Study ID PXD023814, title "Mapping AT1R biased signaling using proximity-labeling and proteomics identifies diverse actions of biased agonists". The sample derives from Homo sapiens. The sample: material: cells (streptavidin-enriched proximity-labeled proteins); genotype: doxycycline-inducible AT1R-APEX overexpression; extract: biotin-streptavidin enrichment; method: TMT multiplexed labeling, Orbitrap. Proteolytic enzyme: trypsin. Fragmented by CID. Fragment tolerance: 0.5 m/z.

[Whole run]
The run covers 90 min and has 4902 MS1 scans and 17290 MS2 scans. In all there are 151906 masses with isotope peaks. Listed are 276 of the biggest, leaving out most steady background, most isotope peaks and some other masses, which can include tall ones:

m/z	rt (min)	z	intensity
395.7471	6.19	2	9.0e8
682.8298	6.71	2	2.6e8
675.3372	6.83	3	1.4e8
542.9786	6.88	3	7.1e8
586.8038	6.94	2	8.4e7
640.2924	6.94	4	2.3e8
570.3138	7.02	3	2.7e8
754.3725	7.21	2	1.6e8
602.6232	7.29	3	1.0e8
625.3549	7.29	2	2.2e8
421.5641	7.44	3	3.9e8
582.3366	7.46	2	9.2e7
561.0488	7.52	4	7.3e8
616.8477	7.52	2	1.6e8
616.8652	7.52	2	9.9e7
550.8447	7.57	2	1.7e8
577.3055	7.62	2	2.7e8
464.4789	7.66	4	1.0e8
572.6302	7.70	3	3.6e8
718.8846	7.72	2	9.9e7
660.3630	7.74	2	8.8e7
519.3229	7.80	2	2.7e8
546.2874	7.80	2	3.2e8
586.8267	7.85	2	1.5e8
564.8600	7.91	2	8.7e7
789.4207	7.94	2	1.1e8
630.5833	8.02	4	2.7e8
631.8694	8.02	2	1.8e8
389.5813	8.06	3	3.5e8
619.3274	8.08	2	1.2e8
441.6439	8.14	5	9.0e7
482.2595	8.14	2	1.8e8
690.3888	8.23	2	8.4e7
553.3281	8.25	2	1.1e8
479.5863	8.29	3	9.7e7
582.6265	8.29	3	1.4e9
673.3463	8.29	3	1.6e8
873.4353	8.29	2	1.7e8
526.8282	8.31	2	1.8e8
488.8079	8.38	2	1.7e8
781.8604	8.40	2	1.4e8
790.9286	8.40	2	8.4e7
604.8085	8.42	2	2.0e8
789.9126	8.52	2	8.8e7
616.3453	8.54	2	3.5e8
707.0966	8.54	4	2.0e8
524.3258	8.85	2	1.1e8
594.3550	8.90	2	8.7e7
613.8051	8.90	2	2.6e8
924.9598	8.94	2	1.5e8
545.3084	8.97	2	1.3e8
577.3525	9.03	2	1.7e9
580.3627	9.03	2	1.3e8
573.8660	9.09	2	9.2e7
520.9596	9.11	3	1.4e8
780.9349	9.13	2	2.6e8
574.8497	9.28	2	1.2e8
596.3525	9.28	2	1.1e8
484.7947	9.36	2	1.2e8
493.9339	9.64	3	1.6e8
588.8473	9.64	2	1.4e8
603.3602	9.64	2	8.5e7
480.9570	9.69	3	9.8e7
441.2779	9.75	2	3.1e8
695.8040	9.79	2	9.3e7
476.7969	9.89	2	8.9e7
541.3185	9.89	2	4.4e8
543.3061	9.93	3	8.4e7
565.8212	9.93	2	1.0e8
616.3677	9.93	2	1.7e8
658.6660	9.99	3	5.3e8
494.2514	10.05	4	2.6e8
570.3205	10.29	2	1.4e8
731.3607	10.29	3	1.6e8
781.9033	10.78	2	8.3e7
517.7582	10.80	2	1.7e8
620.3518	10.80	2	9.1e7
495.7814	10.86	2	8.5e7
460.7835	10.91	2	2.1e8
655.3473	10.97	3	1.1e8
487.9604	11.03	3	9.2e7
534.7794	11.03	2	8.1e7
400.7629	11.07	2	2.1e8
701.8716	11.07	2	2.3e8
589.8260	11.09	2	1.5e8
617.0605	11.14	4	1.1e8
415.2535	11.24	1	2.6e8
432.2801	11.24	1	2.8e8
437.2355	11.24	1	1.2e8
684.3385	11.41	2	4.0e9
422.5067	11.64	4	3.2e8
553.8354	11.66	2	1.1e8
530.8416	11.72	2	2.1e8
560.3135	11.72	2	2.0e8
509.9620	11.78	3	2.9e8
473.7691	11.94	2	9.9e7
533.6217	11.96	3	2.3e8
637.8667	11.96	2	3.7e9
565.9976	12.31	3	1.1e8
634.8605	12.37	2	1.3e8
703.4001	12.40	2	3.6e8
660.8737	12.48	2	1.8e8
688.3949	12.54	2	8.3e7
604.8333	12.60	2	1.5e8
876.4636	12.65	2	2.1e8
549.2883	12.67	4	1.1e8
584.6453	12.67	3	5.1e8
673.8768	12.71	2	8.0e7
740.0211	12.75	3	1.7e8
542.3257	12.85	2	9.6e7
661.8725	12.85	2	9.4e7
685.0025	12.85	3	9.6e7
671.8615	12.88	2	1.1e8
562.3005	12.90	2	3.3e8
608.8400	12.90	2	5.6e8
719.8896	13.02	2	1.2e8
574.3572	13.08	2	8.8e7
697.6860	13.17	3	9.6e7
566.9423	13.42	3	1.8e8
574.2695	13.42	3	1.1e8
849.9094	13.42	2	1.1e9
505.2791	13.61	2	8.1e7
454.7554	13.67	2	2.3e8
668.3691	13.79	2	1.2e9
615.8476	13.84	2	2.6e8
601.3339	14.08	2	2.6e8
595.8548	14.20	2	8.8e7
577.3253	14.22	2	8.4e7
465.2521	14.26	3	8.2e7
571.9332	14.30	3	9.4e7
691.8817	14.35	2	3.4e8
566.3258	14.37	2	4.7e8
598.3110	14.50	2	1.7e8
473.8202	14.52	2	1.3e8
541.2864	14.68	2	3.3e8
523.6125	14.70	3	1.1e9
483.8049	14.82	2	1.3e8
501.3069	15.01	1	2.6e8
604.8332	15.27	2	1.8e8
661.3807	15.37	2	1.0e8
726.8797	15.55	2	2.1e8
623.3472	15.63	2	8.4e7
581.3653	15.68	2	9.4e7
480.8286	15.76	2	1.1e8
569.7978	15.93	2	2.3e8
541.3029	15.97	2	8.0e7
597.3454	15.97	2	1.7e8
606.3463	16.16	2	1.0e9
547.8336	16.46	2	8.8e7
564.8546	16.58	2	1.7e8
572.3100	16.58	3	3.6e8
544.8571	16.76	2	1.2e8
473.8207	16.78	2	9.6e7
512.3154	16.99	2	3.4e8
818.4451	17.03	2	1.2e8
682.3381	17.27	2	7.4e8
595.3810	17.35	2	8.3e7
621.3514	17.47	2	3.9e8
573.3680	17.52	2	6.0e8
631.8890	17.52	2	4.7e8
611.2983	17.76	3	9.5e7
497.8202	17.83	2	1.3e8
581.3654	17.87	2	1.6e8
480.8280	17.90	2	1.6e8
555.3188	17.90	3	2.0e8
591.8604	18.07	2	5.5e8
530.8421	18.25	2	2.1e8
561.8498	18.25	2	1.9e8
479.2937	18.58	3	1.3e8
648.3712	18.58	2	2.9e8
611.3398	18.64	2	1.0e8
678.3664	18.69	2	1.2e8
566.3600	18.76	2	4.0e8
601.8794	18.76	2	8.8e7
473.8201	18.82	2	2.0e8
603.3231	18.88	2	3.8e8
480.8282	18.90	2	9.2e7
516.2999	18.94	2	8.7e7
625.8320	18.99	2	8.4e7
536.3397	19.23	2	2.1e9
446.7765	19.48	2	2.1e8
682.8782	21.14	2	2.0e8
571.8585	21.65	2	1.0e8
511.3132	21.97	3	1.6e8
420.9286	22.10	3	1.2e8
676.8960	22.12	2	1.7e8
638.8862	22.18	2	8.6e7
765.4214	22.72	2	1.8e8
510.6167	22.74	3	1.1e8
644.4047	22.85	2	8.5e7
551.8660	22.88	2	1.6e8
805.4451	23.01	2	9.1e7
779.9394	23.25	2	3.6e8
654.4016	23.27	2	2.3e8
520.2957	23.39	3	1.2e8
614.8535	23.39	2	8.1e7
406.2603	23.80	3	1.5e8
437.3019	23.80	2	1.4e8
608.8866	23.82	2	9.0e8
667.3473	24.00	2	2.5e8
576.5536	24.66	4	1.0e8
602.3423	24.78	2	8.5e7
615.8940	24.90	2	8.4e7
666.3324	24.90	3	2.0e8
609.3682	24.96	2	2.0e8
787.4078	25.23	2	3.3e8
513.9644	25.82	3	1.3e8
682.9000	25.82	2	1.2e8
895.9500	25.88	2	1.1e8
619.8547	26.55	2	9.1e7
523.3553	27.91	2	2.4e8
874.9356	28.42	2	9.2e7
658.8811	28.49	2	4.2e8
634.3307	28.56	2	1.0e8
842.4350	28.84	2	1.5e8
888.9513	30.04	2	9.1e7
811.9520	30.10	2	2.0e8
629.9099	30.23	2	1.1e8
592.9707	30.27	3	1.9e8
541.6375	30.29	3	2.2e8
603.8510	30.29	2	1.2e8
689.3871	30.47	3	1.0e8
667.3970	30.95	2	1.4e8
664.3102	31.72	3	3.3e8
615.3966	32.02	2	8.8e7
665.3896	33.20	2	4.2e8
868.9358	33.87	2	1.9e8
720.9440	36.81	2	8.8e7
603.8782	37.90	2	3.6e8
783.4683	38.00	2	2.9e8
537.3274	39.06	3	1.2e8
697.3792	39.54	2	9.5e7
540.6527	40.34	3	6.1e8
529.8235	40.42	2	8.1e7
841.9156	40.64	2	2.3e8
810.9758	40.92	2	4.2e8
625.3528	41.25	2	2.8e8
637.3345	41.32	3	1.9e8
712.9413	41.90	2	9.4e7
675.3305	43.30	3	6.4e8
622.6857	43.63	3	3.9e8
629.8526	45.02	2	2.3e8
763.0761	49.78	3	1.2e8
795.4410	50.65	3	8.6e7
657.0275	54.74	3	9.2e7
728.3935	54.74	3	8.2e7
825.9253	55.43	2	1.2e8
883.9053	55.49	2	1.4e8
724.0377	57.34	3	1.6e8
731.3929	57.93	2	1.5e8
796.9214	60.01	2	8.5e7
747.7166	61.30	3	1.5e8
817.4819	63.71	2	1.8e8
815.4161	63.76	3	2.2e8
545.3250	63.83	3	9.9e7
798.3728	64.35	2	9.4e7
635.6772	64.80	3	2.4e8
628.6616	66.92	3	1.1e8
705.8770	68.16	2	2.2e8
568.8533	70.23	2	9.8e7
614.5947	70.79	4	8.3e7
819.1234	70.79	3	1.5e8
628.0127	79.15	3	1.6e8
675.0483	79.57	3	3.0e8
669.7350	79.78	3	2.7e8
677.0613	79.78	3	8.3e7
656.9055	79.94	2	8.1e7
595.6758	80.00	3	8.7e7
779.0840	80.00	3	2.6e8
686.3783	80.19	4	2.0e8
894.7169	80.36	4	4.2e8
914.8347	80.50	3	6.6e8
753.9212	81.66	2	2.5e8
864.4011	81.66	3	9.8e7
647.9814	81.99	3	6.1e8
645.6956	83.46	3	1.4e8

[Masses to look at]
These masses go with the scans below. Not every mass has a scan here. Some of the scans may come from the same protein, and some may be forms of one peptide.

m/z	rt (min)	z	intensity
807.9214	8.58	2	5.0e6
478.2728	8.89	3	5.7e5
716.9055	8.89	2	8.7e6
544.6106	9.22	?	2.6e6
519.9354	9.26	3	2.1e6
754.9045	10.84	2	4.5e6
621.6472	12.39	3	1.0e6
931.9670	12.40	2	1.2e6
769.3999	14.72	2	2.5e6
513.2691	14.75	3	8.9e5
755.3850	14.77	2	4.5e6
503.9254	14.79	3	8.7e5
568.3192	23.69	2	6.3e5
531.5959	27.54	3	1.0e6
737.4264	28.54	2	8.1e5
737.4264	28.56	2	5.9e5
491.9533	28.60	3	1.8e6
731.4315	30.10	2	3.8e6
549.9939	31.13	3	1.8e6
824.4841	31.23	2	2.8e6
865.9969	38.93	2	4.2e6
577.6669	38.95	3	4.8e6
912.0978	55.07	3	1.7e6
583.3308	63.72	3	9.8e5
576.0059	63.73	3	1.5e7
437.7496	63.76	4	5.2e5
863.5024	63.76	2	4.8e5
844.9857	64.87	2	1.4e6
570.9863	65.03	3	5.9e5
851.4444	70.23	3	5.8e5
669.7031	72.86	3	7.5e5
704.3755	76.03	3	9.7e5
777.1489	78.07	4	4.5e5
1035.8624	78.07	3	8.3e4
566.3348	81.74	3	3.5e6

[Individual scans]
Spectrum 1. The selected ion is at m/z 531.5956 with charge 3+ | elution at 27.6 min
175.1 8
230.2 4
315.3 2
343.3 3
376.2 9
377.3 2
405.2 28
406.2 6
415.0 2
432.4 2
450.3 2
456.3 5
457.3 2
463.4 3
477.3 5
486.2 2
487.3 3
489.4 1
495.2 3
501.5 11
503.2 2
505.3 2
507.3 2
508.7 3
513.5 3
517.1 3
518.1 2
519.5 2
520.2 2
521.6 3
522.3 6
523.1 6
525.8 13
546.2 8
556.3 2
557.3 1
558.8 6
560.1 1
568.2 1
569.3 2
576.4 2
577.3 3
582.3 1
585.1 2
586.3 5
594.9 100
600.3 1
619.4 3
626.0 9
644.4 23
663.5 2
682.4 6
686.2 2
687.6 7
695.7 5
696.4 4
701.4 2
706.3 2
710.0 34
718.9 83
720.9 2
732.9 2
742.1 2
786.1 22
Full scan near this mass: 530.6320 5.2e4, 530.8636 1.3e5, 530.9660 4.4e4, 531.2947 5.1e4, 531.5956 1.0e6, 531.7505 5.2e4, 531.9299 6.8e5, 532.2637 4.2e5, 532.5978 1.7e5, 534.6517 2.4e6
Peak annotations: none made
Hits: no confident match

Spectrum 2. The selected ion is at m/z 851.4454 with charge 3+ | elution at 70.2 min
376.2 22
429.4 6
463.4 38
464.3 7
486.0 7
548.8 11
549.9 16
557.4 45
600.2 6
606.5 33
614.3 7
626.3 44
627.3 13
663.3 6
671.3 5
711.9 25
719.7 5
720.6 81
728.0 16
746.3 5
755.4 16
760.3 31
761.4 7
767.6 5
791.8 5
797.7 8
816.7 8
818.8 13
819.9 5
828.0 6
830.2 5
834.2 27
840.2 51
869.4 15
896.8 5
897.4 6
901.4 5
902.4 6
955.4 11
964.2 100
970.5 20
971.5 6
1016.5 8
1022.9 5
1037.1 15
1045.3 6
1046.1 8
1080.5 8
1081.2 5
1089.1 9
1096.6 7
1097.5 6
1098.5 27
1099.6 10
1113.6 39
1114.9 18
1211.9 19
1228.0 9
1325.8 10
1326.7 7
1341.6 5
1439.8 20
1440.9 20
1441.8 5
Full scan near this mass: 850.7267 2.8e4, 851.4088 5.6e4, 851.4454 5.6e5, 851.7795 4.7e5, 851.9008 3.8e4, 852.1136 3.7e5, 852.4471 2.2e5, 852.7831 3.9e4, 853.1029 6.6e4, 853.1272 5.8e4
Peak annotations: y1 +K(tmt) (376.2); y2 +S (463.4); y3 +Y (626.3); y4 +E (755.4); y5 +N (869.4); y6 +F (1016.5); y7 +P (1113.6); y7++ (557.4); y8++ +N (614.3); y9 +N (1341.6); y9++ (671.3); y10++ +L (728.0); y11++ +Q (791.8); b3 +(tmt)-LEQ (600.2); b4 +C(cam) (760.3); b6 +PL (970.5); b7 +Q (1098.5); b7++ (549.9); b8++ +L (606.5); b9 +N (1325.8); b10 +N (1439.8); b10++ (720.6); b14++ (964.2); b16++ +YS (1089.1); b14-H2O++ or b14-NH3++ (955.4); y2 isotope (464.3); y3 isotope (627.3); b4 isotope (761.4); b6 isotope (971.5); b7 isotope (1099.6); b9 isotope (1326.7); b10 isotope (1440.9)
Hits:
- (tmt)-LEQC(cam)PLQLNNPFNEYSK(tmt) - almost certain

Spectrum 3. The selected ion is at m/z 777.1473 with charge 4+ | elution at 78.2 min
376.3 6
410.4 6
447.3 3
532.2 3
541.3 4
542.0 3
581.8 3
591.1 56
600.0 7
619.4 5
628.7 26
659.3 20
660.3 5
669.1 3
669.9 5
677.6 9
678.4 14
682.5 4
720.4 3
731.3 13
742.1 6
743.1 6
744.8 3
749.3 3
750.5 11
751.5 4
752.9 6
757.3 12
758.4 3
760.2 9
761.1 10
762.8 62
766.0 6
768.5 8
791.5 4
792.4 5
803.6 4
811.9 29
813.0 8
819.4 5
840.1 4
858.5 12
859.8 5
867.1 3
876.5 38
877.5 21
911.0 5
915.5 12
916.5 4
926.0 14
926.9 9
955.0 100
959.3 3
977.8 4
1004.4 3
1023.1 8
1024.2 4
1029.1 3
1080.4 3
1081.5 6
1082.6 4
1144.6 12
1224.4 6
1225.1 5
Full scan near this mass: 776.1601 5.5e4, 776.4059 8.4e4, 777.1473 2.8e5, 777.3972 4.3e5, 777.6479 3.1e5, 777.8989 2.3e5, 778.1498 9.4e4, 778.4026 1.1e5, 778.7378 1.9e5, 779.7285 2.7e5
Peak annotations: y1 +K(tmt) (376.3); y2 +A (447.3); y4 +PD (659.3); y5 +C(cam) (819.4); y11++ (762.8); y12++ +V (811.9); y13++ +E (876.5); y14++ +V (926.0); b5 (757.3); b6 +T (858.5); b7 +G (915.5); b12++ (677.6); b18++ (1023.1); b20++ +LE (1144.6); y4 isotope (660.3); b5 isotope (758.4); b7 isotope (916.5)
Hits:
- (tmt)-LEGDLTGPSVGVEVPDVELEC(cam)PDAK(tmt), carrying a sodium ion in place of a proton (+21.982 Da) at an undetermined site - highly likely

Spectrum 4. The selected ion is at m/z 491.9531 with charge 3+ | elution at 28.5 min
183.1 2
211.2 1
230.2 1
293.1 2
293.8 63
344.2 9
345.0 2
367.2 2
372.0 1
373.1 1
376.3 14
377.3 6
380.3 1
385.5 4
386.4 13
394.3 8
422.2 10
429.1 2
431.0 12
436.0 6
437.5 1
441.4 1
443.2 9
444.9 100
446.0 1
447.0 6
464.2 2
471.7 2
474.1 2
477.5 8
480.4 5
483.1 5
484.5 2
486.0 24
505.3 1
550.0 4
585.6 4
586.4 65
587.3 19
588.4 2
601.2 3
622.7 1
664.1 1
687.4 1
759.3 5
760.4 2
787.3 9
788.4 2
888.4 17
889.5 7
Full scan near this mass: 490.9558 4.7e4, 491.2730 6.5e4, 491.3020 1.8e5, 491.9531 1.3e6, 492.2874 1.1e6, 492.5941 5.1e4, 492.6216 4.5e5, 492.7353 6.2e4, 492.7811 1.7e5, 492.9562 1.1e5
Peak annotations: y1 +K(tmt) (376.3); y3 +PL (586.4); y3++ (293.8); y4++ +T (344.2); b3 +(tmt)-QEN (601.2); b4 +W (787.3); b4++ (394.3); b5 +T (888.4); b5++ (444.9); y3 isotope (587.3); b4 isotope (788.4); b5 isotope (889.5)
Hits:
- (tmt)-QENWTPLK(tmt) - highly likely

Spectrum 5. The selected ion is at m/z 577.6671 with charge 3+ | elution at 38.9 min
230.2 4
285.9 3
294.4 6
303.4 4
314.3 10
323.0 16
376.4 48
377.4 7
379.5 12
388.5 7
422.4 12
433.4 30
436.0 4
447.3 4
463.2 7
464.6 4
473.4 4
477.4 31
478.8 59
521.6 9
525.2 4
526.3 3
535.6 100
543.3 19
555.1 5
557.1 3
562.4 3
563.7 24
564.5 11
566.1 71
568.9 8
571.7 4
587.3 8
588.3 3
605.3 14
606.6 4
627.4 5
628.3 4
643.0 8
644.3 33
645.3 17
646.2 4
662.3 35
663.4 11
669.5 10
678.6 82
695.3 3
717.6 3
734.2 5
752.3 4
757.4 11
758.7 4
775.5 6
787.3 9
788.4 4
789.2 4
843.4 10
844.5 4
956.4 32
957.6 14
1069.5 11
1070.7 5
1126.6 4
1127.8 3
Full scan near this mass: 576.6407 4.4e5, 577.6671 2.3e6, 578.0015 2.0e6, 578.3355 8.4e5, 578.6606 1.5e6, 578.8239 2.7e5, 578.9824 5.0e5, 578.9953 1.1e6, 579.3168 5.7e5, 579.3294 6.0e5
Peak annotations: y1 +K(tmt) (376.4); y2 +T (477.4); y3 +Q (605.3); y4 +G (662.3); y5 +I (775.5); b5 (843.4); b5++ (422.4); b6 +L (956.4); b6++ (478.8); b7 +I (1069.5); b7++ (535.6); b8 +G (1126.6); b8++ (563.7); b10++ +QT (678.6); y3-H2O (587.3); y5-H2O (757.4); b10-H2O++ (669.5); y1 isotope (377.4); y4 isotope (663.4); b5 isotope (844.5); b6 isotope (957.6); b7 isotope (1070.7); b8 isotope (1127.8)
Hits:
- (tmt)-PLDQC(cam)LIGQTK(tmt) - almost certain

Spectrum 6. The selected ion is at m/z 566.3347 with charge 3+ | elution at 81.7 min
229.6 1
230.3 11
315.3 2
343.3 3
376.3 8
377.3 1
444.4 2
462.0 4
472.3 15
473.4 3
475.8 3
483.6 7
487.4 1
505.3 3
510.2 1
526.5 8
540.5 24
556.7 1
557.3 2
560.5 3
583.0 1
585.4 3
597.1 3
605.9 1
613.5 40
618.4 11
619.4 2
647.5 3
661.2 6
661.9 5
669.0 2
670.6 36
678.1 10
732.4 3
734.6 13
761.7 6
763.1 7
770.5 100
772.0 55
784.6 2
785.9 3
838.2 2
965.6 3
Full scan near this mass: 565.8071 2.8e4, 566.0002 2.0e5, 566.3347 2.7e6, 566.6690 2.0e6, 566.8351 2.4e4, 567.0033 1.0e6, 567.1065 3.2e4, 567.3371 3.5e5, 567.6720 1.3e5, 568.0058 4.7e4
Peak annotations: y1 +K(tmt) (376.3); y2 +E (505.3); y3 +L (618.4); y6 +PVE(na) (965.6); y8++ +LF (613.5); y9++ +E (678.1); b1 +(tmt)-L (343.3); b2 +E (472.3); b3 +L (585.4); b4 +F (732.4); b7++ +PVE(na) (540.5); b8++ +L (597.1); y9-H2O++ (669.0); a2 (444.4); y1 isotope (377.3); b2 isotope (473.4); y3 isotope (619.4)
Hits:
- (tmt)-LELFPVELEK(tmt) + a sodium ion in place of a proton (+21.982 Da) (site open) - highly likely

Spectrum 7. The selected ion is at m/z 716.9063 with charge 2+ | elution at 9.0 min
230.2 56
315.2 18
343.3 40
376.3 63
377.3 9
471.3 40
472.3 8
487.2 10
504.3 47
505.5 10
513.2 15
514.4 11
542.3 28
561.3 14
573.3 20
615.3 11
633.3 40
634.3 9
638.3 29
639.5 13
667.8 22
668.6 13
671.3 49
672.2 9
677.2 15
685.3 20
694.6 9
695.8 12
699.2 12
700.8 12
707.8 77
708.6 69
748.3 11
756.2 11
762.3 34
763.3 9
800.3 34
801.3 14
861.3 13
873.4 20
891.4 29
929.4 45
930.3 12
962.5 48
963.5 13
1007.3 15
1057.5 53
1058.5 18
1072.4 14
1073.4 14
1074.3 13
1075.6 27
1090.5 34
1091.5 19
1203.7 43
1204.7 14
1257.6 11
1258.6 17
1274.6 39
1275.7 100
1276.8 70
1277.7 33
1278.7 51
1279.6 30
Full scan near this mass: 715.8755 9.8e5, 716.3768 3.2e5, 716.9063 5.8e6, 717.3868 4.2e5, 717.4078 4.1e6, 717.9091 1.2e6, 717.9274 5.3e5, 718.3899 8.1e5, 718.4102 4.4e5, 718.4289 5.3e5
Peak annotations: y1 +K(tmt) (376.3); y2 +Q (504.3); y3 +E (633.3); y4 +E (762.3); y5 +E (891.4); y6 +A (962.5); y7 +Q (1090.5); b1 +(tmt)-L (343.3); b2 +Q (471.3); b3 +A (542.3); b4 +E (671.3); b5 +E (800.3); b6 +E (929.4); b7 +Q (1057.5); y2-NH3 (487.2); y3-H2O (615.3); y5-H2O (873.4); y7-H2O (1072.4); a1 (315.2); parent-H2O++ (707.8); y1 isotope (377.3); b2 isotope (472.3); y3 isotope (634.3); b4 isotope (672.2); y4 isotope (763.3); b5 isotope (801.3); b6 isotope (930.3); y6 isotope (963.5); b7 isotope (1058.5); y7 isotope (1091.5)
Hits:
- (tmt)-LQAEEEQK(tmt) - almost certain

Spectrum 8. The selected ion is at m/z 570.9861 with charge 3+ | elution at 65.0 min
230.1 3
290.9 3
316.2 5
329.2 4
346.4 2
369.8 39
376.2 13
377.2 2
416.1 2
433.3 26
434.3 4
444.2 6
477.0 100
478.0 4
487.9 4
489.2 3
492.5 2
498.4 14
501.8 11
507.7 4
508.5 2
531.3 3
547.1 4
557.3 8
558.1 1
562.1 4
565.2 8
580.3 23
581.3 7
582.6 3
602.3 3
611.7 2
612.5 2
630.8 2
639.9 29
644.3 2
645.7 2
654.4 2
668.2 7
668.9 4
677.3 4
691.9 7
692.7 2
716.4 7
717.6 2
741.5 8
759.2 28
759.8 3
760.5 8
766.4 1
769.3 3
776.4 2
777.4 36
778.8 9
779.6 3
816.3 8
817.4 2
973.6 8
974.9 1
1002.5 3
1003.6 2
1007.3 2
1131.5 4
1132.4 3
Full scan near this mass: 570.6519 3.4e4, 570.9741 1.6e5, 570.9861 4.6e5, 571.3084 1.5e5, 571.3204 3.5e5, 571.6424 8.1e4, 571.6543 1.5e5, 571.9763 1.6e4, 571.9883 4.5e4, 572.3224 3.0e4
Peak annotations: y1 +K(tmt) (376.2); y4 +LNL (716.4); y6++ +VD(na) (477.0); y10++ (691.9); b1 +(tmt)-V (329.2); b3 +SM (547.1); b4 +P (644.3); b5 +D (759.2); b7++ +VD(na) (498.4); b9++ +LN (611.7); b10++ +L (668.2); parent-H2O+++ (565.2); y1 isotope (377.2)
Hits:
- (tmt)-VSMPDVDLNLK(tmt) with a sodium ion in place of a proton (+21.982 Da); the site is not settled - highly likely

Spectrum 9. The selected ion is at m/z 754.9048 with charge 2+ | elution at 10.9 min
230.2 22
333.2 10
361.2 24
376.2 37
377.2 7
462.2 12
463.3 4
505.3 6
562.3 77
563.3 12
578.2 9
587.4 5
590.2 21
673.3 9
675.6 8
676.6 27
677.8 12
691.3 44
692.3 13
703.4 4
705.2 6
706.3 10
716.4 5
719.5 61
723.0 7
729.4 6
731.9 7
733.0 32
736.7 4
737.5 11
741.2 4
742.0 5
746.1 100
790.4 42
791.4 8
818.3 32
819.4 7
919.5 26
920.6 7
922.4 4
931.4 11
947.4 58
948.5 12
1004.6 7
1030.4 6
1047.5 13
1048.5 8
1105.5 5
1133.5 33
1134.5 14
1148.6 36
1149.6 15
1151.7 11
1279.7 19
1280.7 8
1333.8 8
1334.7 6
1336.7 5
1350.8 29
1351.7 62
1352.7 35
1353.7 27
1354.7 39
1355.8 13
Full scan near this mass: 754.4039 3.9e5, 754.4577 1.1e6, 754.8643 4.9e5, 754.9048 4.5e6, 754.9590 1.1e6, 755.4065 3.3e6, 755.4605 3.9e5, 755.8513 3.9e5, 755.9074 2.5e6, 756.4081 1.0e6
Peak annotations: y1 +K(tmt) (376.2); y2 +E (505.3); y4 +EG (691.3); y5 +V (790.4); y6 +E (919.5); y7 +Q (1047.5); y8 +T (1148.6); b1 +(tmt)-M (361.2); b2 +T (462.2); b3 +Q (590.2); b5 +EV (818.3); b6 +E (947.4); b7 +G (1004.6); b8 +E (1133.5); y4-H2O (673.3); y7-NH3 (1030.4); a1 (333.2); a8 (1105.5); y3 or a3 (562.3); parent-H2O++ (746.1); y1 isotope (377.2); b2 isotope (463.3); y4 isotope (692.3); y5 isotope (791.4); b5 isotope (819.4); y6 isotope (920.6); b6 isotope (948.5); y7 isotope (1048.5); b8 isotope (1134.5); y8 isotope (1149.6)
Hits:
- (tmt)-MTQEVEGEK(tmt) - almost certain

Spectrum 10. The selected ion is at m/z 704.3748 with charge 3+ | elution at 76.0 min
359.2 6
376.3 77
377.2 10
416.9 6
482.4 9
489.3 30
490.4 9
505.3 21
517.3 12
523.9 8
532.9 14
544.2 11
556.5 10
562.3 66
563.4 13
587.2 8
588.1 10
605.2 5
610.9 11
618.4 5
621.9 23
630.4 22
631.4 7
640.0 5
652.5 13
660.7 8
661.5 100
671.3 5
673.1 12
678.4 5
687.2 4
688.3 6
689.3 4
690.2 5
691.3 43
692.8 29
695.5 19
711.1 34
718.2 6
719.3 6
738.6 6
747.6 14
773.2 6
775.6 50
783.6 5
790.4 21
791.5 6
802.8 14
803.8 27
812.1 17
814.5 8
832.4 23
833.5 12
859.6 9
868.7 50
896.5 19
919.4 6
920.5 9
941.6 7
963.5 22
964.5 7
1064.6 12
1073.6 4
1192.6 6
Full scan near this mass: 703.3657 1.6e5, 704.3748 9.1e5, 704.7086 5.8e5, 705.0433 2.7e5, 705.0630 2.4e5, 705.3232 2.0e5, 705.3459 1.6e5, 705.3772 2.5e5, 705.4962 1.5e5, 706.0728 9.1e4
Relative to scan 9, the neutral mass is about 602.31 Da heavier. The peaks in common include scan 9's y1, y2, y4, y5 and y6. Moved by the same mass: that scan's b1 to 963.5 (b7 here), b2 to 1064.6 (b8 here), b3 to 1192.6 (b9 here).
Peak annotations: y1 +K(tmt) (376.3); y2 +E (505.3); y3 +G (562.3); y4 +E (691.3); y5 +V (790.4); y6 +E (919.4); b3 +(tmt)-STV (517.3); b4 +I (630.4); b6 +AM (832.4); b7 +M (963.5); b7++ (482.4); b8 +T (1064.6); b8++ (532.9); b9 +Q (1192.6); b10++ +E (661.5); b11++ +V (711.1); b12++ +E (775.6); b13++ +G (803.8); b14++ +E (868.7); y1-NH3 (359.2); y3-H2O (544.2); b6-H2O (814.5); b8-H2O++ (523.9); b10-H2O++ (652.5); b14-H2O++ (859.6); a3 (489.3); y1 isotope (377.2); y3 isotope (563.4); b4 isotope (631.4); y5 isotope (791.5); b6 isotope (833.5); b7 isotope (964.5)
Hits:
- (tmt)-STVIAMMTQEVEGEK(tmt) - almost certain

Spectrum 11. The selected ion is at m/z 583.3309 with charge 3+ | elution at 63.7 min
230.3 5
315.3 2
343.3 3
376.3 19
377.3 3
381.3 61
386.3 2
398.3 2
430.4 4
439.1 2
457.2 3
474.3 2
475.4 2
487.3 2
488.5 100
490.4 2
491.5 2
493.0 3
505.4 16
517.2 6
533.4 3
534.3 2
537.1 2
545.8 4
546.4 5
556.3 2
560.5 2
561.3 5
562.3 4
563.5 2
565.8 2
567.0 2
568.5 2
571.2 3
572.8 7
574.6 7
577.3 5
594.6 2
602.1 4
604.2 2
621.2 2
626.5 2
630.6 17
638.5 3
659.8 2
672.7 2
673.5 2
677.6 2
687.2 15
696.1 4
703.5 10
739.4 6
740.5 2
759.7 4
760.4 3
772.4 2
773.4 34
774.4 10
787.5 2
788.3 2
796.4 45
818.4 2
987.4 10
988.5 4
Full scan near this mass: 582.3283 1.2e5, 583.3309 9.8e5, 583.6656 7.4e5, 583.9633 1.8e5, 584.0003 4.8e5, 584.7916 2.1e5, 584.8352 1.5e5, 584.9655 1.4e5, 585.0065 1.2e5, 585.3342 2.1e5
Peak annotations: y1 +K(tmt) (376.3); y3 +HL (626.5); y4 +L (739.4); y6++ +VD(na) (488.5); y7++ +D (545.8); y10++ +SMP (703.5); b1 +(tmt)-I (343.3); b3 +SM (561.3); b5 +PD (773.4); b7++ +VD(na) (505.4); b9++ +LH (630.6); b10++ +L (687.2); a3 (533.4); y1 isotope (377.3); y4 isotope (740.5); b5 isotope (774.4)
Hits:
- (tmt)-ISMPDVDLHLK(tmt) with a sodium ion in place of a proton (+21.982 Da) (unlocalised) - highly likely

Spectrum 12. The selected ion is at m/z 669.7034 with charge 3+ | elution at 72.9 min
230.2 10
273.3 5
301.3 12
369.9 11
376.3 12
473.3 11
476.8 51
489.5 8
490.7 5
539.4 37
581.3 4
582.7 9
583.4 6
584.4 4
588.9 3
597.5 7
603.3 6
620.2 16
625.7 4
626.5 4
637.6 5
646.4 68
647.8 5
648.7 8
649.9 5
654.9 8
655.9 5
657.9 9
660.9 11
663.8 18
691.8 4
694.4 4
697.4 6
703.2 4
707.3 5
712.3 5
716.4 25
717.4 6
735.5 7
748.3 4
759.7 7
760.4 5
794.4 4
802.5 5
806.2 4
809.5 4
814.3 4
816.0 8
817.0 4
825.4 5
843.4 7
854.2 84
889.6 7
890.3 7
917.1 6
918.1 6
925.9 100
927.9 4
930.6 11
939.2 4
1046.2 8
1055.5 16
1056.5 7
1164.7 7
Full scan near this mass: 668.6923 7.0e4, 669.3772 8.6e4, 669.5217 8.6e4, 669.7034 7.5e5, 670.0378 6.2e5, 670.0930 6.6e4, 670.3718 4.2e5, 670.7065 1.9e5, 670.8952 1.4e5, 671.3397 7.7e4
Peak annotations: y1 +K(tmt) (376.3); y2 +L (489.5); y3 +N (603.3); y4 +L (716.4); y6++ +VD(na) (476.8); y8 +PD (1164.7); y8++ (582.7); y9++ +M (648.7); y10++ +S (691.8); y11++ +I (748.3); y13++ +PN (854.2); b1 +(tmt)-A (301.3); b6 (843.4); b8 +PD (1055.5); b10++ +VD(na) (646.4); b6-H2O (825.4); a1 (273.3); parent-H2O+++ (663.8); y4 isotope (717.4); b8 isotope (1056.5)
Hits:
- (tmt)-APNISMPDVDLNLK(tmt) plus a sodium ion in place of a proton (+21.982 Da), site not determined - highly likely

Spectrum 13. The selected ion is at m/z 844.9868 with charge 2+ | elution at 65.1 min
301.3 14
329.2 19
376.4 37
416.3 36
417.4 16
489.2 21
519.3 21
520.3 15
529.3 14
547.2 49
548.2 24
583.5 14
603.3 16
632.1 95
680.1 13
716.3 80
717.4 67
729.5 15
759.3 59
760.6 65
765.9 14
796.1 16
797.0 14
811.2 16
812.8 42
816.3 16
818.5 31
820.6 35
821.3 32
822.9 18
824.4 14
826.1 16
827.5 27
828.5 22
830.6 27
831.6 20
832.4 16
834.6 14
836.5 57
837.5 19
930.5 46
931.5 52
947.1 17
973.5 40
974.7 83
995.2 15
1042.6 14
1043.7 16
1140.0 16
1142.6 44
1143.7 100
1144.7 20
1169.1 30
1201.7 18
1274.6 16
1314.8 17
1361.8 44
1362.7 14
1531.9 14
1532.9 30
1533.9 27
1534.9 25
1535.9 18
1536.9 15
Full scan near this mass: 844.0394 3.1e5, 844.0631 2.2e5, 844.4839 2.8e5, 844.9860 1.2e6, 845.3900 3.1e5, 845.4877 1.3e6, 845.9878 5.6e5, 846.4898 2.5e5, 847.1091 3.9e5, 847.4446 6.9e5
Against scan 8, this peptide measures about 21.98 Da lighter. Recurring here: that scan's b1, b3, b5, y1 and y4.
Peak annotations: y1 +K(tmt) (376.4); y2 +L (489.2); y3 +N (603.3); y4 +L (716.3); y6 +VD (930.5); y8 +PD (1142.6); b1 +(tmt)-V (329.2); b3 +SM (547.2); b5 +PD (759.3); b7 +VD (973.5); b3-H2O (529.3); a1 (301.3); a3 (519.3); b2 or y5++ (416.3)
Hits:
- (tmt)-VSMPDVDLNLK(tmt) - almost certain

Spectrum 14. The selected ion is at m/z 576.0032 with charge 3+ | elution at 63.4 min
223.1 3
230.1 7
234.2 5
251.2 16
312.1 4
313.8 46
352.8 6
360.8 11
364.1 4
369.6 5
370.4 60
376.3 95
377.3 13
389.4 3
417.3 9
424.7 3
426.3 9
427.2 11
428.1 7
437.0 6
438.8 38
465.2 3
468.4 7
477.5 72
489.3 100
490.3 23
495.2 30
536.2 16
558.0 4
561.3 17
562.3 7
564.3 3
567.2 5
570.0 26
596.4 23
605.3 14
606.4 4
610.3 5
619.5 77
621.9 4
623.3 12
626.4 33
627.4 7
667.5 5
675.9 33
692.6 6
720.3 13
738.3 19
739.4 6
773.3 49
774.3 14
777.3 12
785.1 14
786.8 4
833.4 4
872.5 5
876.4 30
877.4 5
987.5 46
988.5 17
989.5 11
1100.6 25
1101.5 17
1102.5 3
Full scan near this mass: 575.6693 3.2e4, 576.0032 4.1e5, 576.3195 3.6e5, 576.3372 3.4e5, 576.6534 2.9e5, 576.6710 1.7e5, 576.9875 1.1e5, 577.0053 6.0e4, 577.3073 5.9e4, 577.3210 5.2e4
Against scan 11, this peptide measures about 21.98 Da lighter. Recurring here: scan 11's b3, b5, y1 and y3. Moved by the same mass, divided by the ion's charge: that scan's b9++ to 619.5, b10++ to 675.9, y6++ to 477.5, y10++ to 692.6.
Peak annotations: y1 +K(tmt) (376.3); y2 +L (489.3); y3 +H (626.4); y3++ (313.8); y4++ +L (370.4); y6++ +VD (477.5); y10++ (692.6); b3 +(tmt)-ISM (561.3); b5 +PD (773.3); b6 +V (872.5); b7 +D (987.5); b8 +L (1100.6); b9++ +H (619.5); b10++ +L (675.9); y6-H2O++ (468.4); b9-H2O++ (610.3); parent-H2O+++ (570.0); y1 isotope (377.3); y2 isotope (490.3); b3 isotope (562.3); y3 isotope (627.4); b5 isotope (774.3); b7 isotope (988.5); b8 isotope (1101.5)
Hits:
- (tmt)-ISMPDVDLHLK(tmt) - almost certain

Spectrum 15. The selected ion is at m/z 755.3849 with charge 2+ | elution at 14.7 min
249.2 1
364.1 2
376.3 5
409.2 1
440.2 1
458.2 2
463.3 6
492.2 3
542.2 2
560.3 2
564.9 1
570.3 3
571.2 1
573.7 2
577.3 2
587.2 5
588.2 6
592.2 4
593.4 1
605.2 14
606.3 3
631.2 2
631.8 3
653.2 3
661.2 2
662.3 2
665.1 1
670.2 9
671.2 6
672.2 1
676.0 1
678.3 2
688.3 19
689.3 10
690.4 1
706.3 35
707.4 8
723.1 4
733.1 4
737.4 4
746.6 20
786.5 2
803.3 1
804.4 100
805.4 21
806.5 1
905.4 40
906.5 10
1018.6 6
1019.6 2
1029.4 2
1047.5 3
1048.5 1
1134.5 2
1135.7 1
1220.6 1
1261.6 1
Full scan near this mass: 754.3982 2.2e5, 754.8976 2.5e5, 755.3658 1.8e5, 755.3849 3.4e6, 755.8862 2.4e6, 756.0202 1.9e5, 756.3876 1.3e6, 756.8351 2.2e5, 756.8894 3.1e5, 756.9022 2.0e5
Peak annotations: y1 +K(tmt) (376.3); y2 +S (463.3); y3 +E (592.2); y5 +PD (804.4); y6 +T (905.4); y7 +L (1018.6); y8++ +Q (573.7); b3 +TFD (364.1); b4 +Q (492.2); b5 +L (605.2); b6 +T (706.3); b9 +PDE (1047.5); b10 +S (1134.5); b5-H2O (587.2); b5-NH3 (588.2); b6-H2O (688.3); a5 (577.3); parent-H2O++ (746.6); y3 isotope (593.4); b5 isotope (606.3); y5 isotope (805.4); y6 isotope (906.5); y7 isotope (1019.6); b9 isotope (1048.5); b10 isotope (1135.7)
Hits:
- TFDQLTPDESK(tmt) - almost certain

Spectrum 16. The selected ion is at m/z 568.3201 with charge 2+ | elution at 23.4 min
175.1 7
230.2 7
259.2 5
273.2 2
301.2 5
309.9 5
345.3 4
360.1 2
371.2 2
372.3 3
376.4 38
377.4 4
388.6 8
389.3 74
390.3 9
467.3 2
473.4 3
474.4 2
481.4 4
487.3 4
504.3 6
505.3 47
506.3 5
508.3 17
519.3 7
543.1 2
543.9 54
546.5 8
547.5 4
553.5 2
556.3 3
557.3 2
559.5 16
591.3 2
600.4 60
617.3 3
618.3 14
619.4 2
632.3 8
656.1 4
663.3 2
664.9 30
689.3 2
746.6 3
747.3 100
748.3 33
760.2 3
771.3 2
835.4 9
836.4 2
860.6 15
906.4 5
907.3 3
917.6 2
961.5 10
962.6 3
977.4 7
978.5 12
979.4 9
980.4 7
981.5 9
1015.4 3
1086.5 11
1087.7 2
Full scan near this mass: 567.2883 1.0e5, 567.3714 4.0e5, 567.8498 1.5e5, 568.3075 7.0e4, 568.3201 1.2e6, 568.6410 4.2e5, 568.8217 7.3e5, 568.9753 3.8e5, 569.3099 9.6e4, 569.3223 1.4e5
Peak annotations: y1 +R (175.1); y3 +IT (389.3); y4 +D (504.3); y5 +L (617.3); y7 +SM (835.4); b1 +(tmt)-A (301.2); b3 +SM (519.3); b4 +L (632.3); b5 +D (747.3); b6 +I (860.6); b7 +T (961.5); y2-NH3 (259.2); y3-NH3 (372.3); y4-NH3 (487.3); a1 (273.2); a2 (360.1); parent-H2O++ (559.5); y3 isotope (390.3); y7 isotope (836.4); b7 isotope (962.6)
Hits:
- (tmt)-ASMLDITR - almost certain

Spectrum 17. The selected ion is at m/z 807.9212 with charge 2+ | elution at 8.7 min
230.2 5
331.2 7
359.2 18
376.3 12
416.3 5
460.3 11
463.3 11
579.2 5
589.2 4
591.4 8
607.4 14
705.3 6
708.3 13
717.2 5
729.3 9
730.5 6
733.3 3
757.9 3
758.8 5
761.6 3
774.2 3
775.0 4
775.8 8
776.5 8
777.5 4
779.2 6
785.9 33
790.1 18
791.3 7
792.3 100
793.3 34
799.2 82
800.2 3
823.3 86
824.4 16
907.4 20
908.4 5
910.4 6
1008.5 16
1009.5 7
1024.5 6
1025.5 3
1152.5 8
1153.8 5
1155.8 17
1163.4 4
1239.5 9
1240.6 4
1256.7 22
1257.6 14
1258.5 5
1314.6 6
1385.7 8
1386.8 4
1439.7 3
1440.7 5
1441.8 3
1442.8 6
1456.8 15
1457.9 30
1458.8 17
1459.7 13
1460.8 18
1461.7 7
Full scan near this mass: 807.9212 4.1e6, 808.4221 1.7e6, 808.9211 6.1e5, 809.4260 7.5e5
Peak annotations: y1 +K(tmt) (376.3); y2 +S (463.3); y3 +Q (591.4); y4 +N (705.3); y5 +S (792.3); y6 +D (907.4); y7 +T (1008.5); y8 +F (1155.8); y9 +T (1256.7); b1 +(tmt)-E (359.2); b2 +T (460.3); b3 +F (607.4); b4 +T (708.3); b5 +D (823.3); b6 +S (910.4); b7 +N (1024.5); b8 +Q (1152.5); b9 +S (1239.5); a1 (331.2); parent-H2O++ (799.2); y5 isotope (793.3); b5 isotope (824.4); y6 isotope (908.4); y7 isotope (1009.5); b7 isotope (1025.5); b9 isotope (1240.6); y9 isotope (1257.6)
Hits:
- (tmt)-ETFTDSNQSK(tmt) - almost certain

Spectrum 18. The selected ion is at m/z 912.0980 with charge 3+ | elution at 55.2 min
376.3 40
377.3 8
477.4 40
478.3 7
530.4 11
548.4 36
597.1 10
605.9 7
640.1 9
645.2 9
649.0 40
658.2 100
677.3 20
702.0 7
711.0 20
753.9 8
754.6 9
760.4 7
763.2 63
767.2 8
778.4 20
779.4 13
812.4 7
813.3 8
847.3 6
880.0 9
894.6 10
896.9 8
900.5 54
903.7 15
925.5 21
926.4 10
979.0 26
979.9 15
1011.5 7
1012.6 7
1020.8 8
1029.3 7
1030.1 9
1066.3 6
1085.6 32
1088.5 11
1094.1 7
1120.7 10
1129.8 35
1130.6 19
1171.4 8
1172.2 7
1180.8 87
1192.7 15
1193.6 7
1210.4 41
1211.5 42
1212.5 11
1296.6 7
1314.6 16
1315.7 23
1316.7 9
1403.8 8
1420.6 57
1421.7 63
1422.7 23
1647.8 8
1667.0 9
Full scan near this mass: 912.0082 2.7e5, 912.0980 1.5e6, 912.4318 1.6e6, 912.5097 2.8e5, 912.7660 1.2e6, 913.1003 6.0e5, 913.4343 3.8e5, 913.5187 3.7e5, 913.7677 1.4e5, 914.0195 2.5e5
Peak annotations: y1 +K(tmt) (376.3); y2 +T (477.4); y3 +A (548.4); y4 +E (677.3); y5 +T (778.4); y6 +F (925.5); y7 +Y (1088.5); y9 +PE (1314.6); y11++ +PL (763.2); y16++ (1030.1); b7 (1066.3); b9 +GS (1210.4); b9++ (605.9); b11 +PL (1420.6); b11++ (711.0); b15++ (979.0); b16++ +T (1029.3); b17++ +E (1094.1); b18++ +A (1129.8); y3-H2O (530.4); y5-H2O (760.4); y9-H2O (1296.6); y11-H2O++ (753.9); b10-H2O++ (645.2); b11-H2O++ (702.0); b18-H2O++ (1120.7); b4-H2O or y9++ (658.2); y1 isotope (377.3); y2 isotope (478.3); y5 isotope (779.4); y6 isotope (926.4); b11 isotope (1421.7)
Hits:
- (tmt)-TEDTDC(cam)DGSPLPEYFTEATK(tmt) - almost certain

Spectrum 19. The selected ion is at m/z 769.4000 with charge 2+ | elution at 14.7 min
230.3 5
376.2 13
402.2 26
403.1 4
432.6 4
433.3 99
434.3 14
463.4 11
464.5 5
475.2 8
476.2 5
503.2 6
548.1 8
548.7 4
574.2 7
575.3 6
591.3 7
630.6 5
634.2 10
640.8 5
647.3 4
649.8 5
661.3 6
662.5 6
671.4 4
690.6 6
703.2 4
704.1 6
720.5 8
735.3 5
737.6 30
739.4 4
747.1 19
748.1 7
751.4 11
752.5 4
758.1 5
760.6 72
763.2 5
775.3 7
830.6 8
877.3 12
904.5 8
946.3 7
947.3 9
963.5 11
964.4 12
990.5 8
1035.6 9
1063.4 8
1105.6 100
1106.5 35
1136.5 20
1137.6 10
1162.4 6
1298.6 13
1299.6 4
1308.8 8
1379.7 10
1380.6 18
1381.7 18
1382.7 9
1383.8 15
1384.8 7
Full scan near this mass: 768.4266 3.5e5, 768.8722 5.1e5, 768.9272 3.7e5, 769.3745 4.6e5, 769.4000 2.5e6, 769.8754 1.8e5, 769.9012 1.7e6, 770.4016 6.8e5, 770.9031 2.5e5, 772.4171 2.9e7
Peak annotations: y1 +K(tmt) (376.2); y2 +G (433.3); y4 +LD (661.3); y5 +N (775.3); y6 +E (904.5); y7 +M (1035.6); y8 +T (1136.5); b2 +(tmt)-GD (402.2); b3 +T (503.2); b4 +M (634.2); b5 +E (763.2); b6 +N (877.3); b7 +L (990.5); b8 +D (1105.6); b9 +G (1162.4); a3 (475.2); a5 (735.3); parent-H2O++ (760.6); b2 isotope (403.1); y2 isotope (434.3); b8 isotope (1106.5); y8 isotope (1137.6)
Hits:
- (tmt)-GDTMENLDGK(tmt) - almost certain

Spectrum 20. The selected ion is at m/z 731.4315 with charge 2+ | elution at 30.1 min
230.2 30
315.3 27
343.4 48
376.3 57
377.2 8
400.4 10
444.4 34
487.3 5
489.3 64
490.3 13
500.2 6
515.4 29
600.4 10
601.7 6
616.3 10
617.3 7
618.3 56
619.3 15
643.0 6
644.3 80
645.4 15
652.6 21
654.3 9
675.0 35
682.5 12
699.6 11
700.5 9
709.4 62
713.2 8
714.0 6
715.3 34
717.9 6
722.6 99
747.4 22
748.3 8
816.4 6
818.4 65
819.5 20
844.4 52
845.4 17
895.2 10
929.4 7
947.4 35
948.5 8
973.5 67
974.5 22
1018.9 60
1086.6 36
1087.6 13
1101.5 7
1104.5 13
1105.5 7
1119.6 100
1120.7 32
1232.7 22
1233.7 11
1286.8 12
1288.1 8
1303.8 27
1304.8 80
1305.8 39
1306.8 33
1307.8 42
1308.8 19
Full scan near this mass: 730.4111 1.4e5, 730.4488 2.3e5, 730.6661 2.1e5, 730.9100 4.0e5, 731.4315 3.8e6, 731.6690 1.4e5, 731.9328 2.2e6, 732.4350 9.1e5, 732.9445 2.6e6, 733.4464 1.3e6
Peak annotations: none made
Hits: none found

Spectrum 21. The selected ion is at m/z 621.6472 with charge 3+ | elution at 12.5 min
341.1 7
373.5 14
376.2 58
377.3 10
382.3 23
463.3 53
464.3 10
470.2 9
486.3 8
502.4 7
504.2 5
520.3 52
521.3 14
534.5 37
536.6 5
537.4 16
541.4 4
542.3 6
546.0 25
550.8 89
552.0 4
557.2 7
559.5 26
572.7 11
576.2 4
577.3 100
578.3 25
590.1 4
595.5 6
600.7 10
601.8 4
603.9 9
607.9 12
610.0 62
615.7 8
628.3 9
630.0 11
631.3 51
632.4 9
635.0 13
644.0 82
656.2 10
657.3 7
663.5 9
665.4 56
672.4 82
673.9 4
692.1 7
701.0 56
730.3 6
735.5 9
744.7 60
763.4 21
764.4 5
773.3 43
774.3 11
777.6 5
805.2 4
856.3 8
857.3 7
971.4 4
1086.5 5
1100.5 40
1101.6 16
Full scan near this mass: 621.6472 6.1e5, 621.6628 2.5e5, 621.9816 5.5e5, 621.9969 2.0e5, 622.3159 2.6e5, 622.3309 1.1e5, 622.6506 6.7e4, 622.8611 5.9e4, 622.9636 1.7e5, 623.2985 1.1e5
Peak annotations: y1 +K(tmt) (376.2); y2 +S (463.3); y3 +G (520.3); y4 +G (577.3); y5 +W (763.4); y5++ (382.3); y7++ +DE (504.2); b5 (631.3); b7 +PQ (856.3); b8 +D (971.4); b8++ (486.3); b9 +E (1100.5); b9++ (550.8); b10++ +W (644.0); b11++ +G (672.4); b12++ +G (701.0); b13++ +S (744.7); y9-H2O++ (607.9); b10-H2O++ (635.0); b11-H2O++ (663.5); b13-H2O++ (735.5); parent-H2O+++ (615.7); y1 isotope (377.3); y2 isotope (464.3); y3 isotope (521.3); y4 isotope (578.3); b5 isotope (632.4); y5 isotope (764.4); b9 isotope (1101.6)
Hits:
- (tmt)-AGGSEPQDEWGGSK(tmt) - almost certain

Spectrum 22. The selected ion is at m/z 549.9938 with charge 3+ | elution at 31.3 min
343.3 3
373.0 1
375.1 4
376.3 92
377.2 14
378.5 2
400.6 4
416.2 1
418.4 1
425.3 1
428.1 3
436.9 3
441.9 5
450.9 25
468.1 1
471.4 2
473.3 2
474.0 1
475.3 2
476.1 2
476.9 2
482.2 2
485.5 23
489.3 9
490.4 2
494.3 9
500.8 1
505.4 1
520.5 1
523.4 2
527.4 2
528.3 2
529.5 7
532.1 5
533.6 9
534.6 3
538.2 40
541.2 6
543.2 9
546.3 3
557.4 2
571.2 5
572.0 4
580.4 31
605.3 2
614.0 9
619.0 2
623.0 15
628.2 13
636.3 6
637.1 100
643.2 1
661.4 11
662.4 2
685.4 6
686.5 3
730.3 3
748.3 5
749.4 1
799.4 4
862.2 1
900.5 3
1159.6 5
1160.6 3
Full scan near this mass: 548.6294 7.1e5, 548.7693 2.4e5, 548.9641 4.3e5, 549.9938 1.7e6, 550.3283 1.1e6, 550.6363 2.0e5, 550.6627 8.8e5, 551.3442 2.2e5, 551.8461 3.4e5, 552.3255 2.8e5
Peak annotations: y1 +K(tmt) (376.3); y2 +I (489.3); y4 +DG (661.4); y5 +S (748.3); b1 +(tmt)-I (343.3); b3 +TL (557.4); b4 +Q (685.4); b5 +N (799.4); b6 +T (900.5); b6++ (450.9); b7++ +S (494.3); b9 +DG (1159.6); b9++ (580.4); b10++ +I (637.1); y7-H2O++ (473.3); b6-H2O++ (441.9); b7-H2O++ (485.5); y1 isotope (377.2); y2 isotope (490.4); y4 isotope (662.4); b4 isotope (686.5); y5 isotope (749.4); b9 isotope (1160.6)
Hits:
- (tmt)-ITLQNTSDGIK(tmt) - almost certain

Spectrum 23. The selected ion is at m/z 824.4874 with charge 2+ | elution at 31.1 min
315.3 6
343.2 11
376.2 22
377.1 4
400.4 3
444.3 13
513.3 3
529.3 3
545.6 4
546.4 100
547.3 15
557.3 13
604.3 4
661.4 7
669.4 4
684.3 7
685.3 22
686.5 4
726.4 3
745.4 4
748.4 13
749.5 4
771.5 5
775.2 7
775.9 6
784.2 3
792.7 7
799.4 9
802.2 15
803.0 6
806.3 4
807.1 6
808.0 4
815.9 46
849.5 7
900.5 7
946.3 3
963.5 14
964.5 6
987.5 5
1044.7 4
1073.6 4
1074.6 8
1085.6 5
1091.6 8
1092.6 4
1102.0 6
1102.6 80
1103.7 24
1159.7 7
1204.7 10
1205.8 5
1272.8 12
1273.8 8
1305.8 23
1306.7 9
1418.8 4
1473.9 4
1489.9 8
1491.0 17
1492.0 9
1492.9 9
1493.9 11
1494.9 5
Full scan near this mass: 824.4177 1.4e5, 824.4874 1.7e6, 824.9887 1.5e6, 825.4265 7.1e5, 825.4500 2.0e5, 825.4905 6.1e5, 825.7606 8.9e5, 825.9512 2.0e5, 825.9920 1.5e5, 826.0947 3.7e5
The same neutral mass as scan 22, in a different charge state and at about the same time. The peaks in common include scan 22's b3, b4, b5, b6, b9, y1, y4 and y5.
Peak annotations: y1 +K(tmt) (376.2); y3 +GI (546.4); y4 +D (661.4); y5 +S (748.4); y6 +T (849.5); y7 +N (963.5); y8 +Q (1091.6); y9 +L (1204.7); y10 +T (1305.8); b1 +(tmt)-I (343.2); b2 +T (444.3); b3 +L (557.3); b4 +Q (685.3); b5 +N (799.4); b6 +T (900.5); b7 +S (987.5); b8 +D (1102.6); b9 +G (1159.7); b10 +I (1272.8); y8-H2O (1073.6); b8-NH3 (1085.6); a1 (315.3); a5 (771.5); parent-H2O++ (815.9); y1 isotope (377.1); y3 isotope (547.3); b4 isotope (686.5); y5 isotope (749.5); y7 isotope (964.5); y8 isotope (1092.6); b8 isotope (1103.7); y9 isotope (1205.8); b10 isotope (1273.8); y10 isotope (1306.7)
Hits:
- (tmt)-ITLQNTSDGIK(tmt) - almost certain

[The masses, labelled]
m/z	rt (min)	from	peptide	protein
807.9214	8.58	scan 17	(tmt)-ETFTDSNQSK(tmt)	PTPN13
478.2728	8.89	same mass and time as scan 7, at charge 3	(tmt)-LQAEEEQK(tmt)	PTPN13
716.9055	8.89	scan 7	(tmt)-LQAEEEQK(tmt)	PTPN13
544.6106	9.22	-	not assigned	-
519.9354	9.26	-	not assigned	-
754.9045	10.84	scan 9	(tmt)-MTQEVEGEK(tmt)	PTPN13
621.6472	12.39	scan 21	(tmt)-AGGSEPQDEWGGSK(tmt)	PPP1R9A
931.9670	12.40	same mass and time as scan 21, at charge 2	(tmt)-AGGSEPQDEWGGSK(tmt)	PPP1R9A
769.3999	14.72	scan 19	(tmt)-GDTMENLDGK(tmt)	PPP1R9A
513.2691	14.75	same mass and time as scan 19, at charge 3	(tmt)-GDTMENLDGK(tmt)	PPP1R9A
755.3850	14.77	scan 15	TFDQLTPDESK(tmt)	RCN1
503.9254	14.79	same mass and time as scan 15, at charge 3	TFDQLTPDESK(tmt)	RCN1
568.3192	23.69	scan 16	(tmt)-ASMLDITR	PTPN13
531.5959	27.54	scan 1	not assigned	-
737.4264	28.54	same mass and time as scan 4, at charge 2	(tmt)-QENWTPLK(tmt)	PTPN13
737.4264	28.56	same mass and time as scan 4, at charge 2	(tmt)-QENWTPLK(tmt)	PTPN13
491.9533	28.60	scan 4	(tmt)-QENWTPLK(tmt)	PTPN13
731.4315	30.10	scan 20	not assigned	-
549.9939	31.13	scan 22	(tmt)-ITLQNTSDGIK(tmt)	PTPN13
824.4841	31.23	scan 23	(tmt)-ITLQNTSDGIK(tmt)	PTPN13
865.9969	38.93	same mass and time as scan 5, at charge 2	(tmt)-PLDQC(cam)LIGQTK(tmt)	PTPN13
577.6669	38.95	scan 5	(tmt)-PLDQC(cam)LIGQTK(tmt)	PTPN13
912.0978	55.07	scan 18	(tmt)-TEDTDC(cam)DGSPLPEYFTEATK(tmt)	PTPN13
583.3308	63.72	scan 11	(tmt)-ISMPDVDLHLK(tmt) with a sodium ion in place of a proton (+21.982 Da); the site is not settled	AHNAK
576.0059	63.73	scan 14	(tmt)-ISMPDVDLHLK(tmt)	AHNAK
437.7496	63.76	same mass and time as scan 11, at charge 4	(tmt)-ISMPDVDLHLK(tmt), carrying a sodium ion in place of a proton (+21.982 Da) at an undetermined site	AHNAK
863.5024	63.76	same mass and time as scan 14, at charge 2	(tmt)-ISMPDVDLHLK(tmt)	AHNAK
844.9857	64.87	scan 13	(tmt)-VSMPDVDLNLK(tmt)	AHNAK
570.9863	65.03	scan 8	(tmt)-VSMPDVDLNLK(tmt) + a sodium ion in place of a proton (+21.982 Da) (site open)	AHNAK
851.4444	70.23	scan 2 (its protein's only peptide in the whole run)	(tmt)-LEQC(cam)PLQLNNPFNEYSK(tmt)	MAPKAP1 (rests on one peptide)
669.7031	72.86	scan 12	(tmt)-APNISMPDVDLNLK(tmt) + a sodium ion in place of a proton (+21.982 Da) (site open)	AHNAK
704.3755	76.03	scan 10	(tmt)-STVIAMMTQEVEGEK(tmt)	PTPN13
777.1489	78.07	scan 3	(tmt)-LEGDLTGPSVGVEVPDVELEC(cam)PDAK(tmt), carrying a sodium ion in place of a proton (+21.982 Da) at an undetermined site	AHNAK
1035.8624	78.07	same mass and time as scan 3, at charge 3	(tmt)-LEGDLTGPSVGVEVPDVELEC(cam)PDAK(tmt), carrying a sodium ion in place of a proton (+21.982 Da) at an undetermined site	AHNAK
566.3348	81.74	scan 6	(tmt)-LELFPVELEK(tmt) plus a sodium ion in place of a proton (+21.982 Da), site not determined	PPP1R9A (or a close relative)

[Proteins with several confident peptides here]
- Scans 3, 8, 11, 12, 13 and 14: 4 peptides of Neuroblast differentiation-associated protein AHNAK (AHNAK, Q09666). These scans cover residues 818-828, 1781-1791, 1880-1904 and 2450-2463 of its 5890 residues.
- Scans 4, 5, 7, 9, 10, 16, 17, 18, 22 and 23: 9 peptides of Tyrosine-protein phosphatase non-receptor type 13 (PTPN13, Q12923). These scans cover residues 511-518, 833-843, 1294-1303, 1764-1771, 2099-2118, 2225-2235, 2302-2316 and 2471-2478 of its 2485 residues.
- Scans 6, 19 and 21: 3 peptides of Neurabin-1 (PPP1R9A, Q9ULJ8). These scans cover residues 166-179, 500-509 and 847-856 of its 1098 residues. 1 of the peptides could also come from a close relative.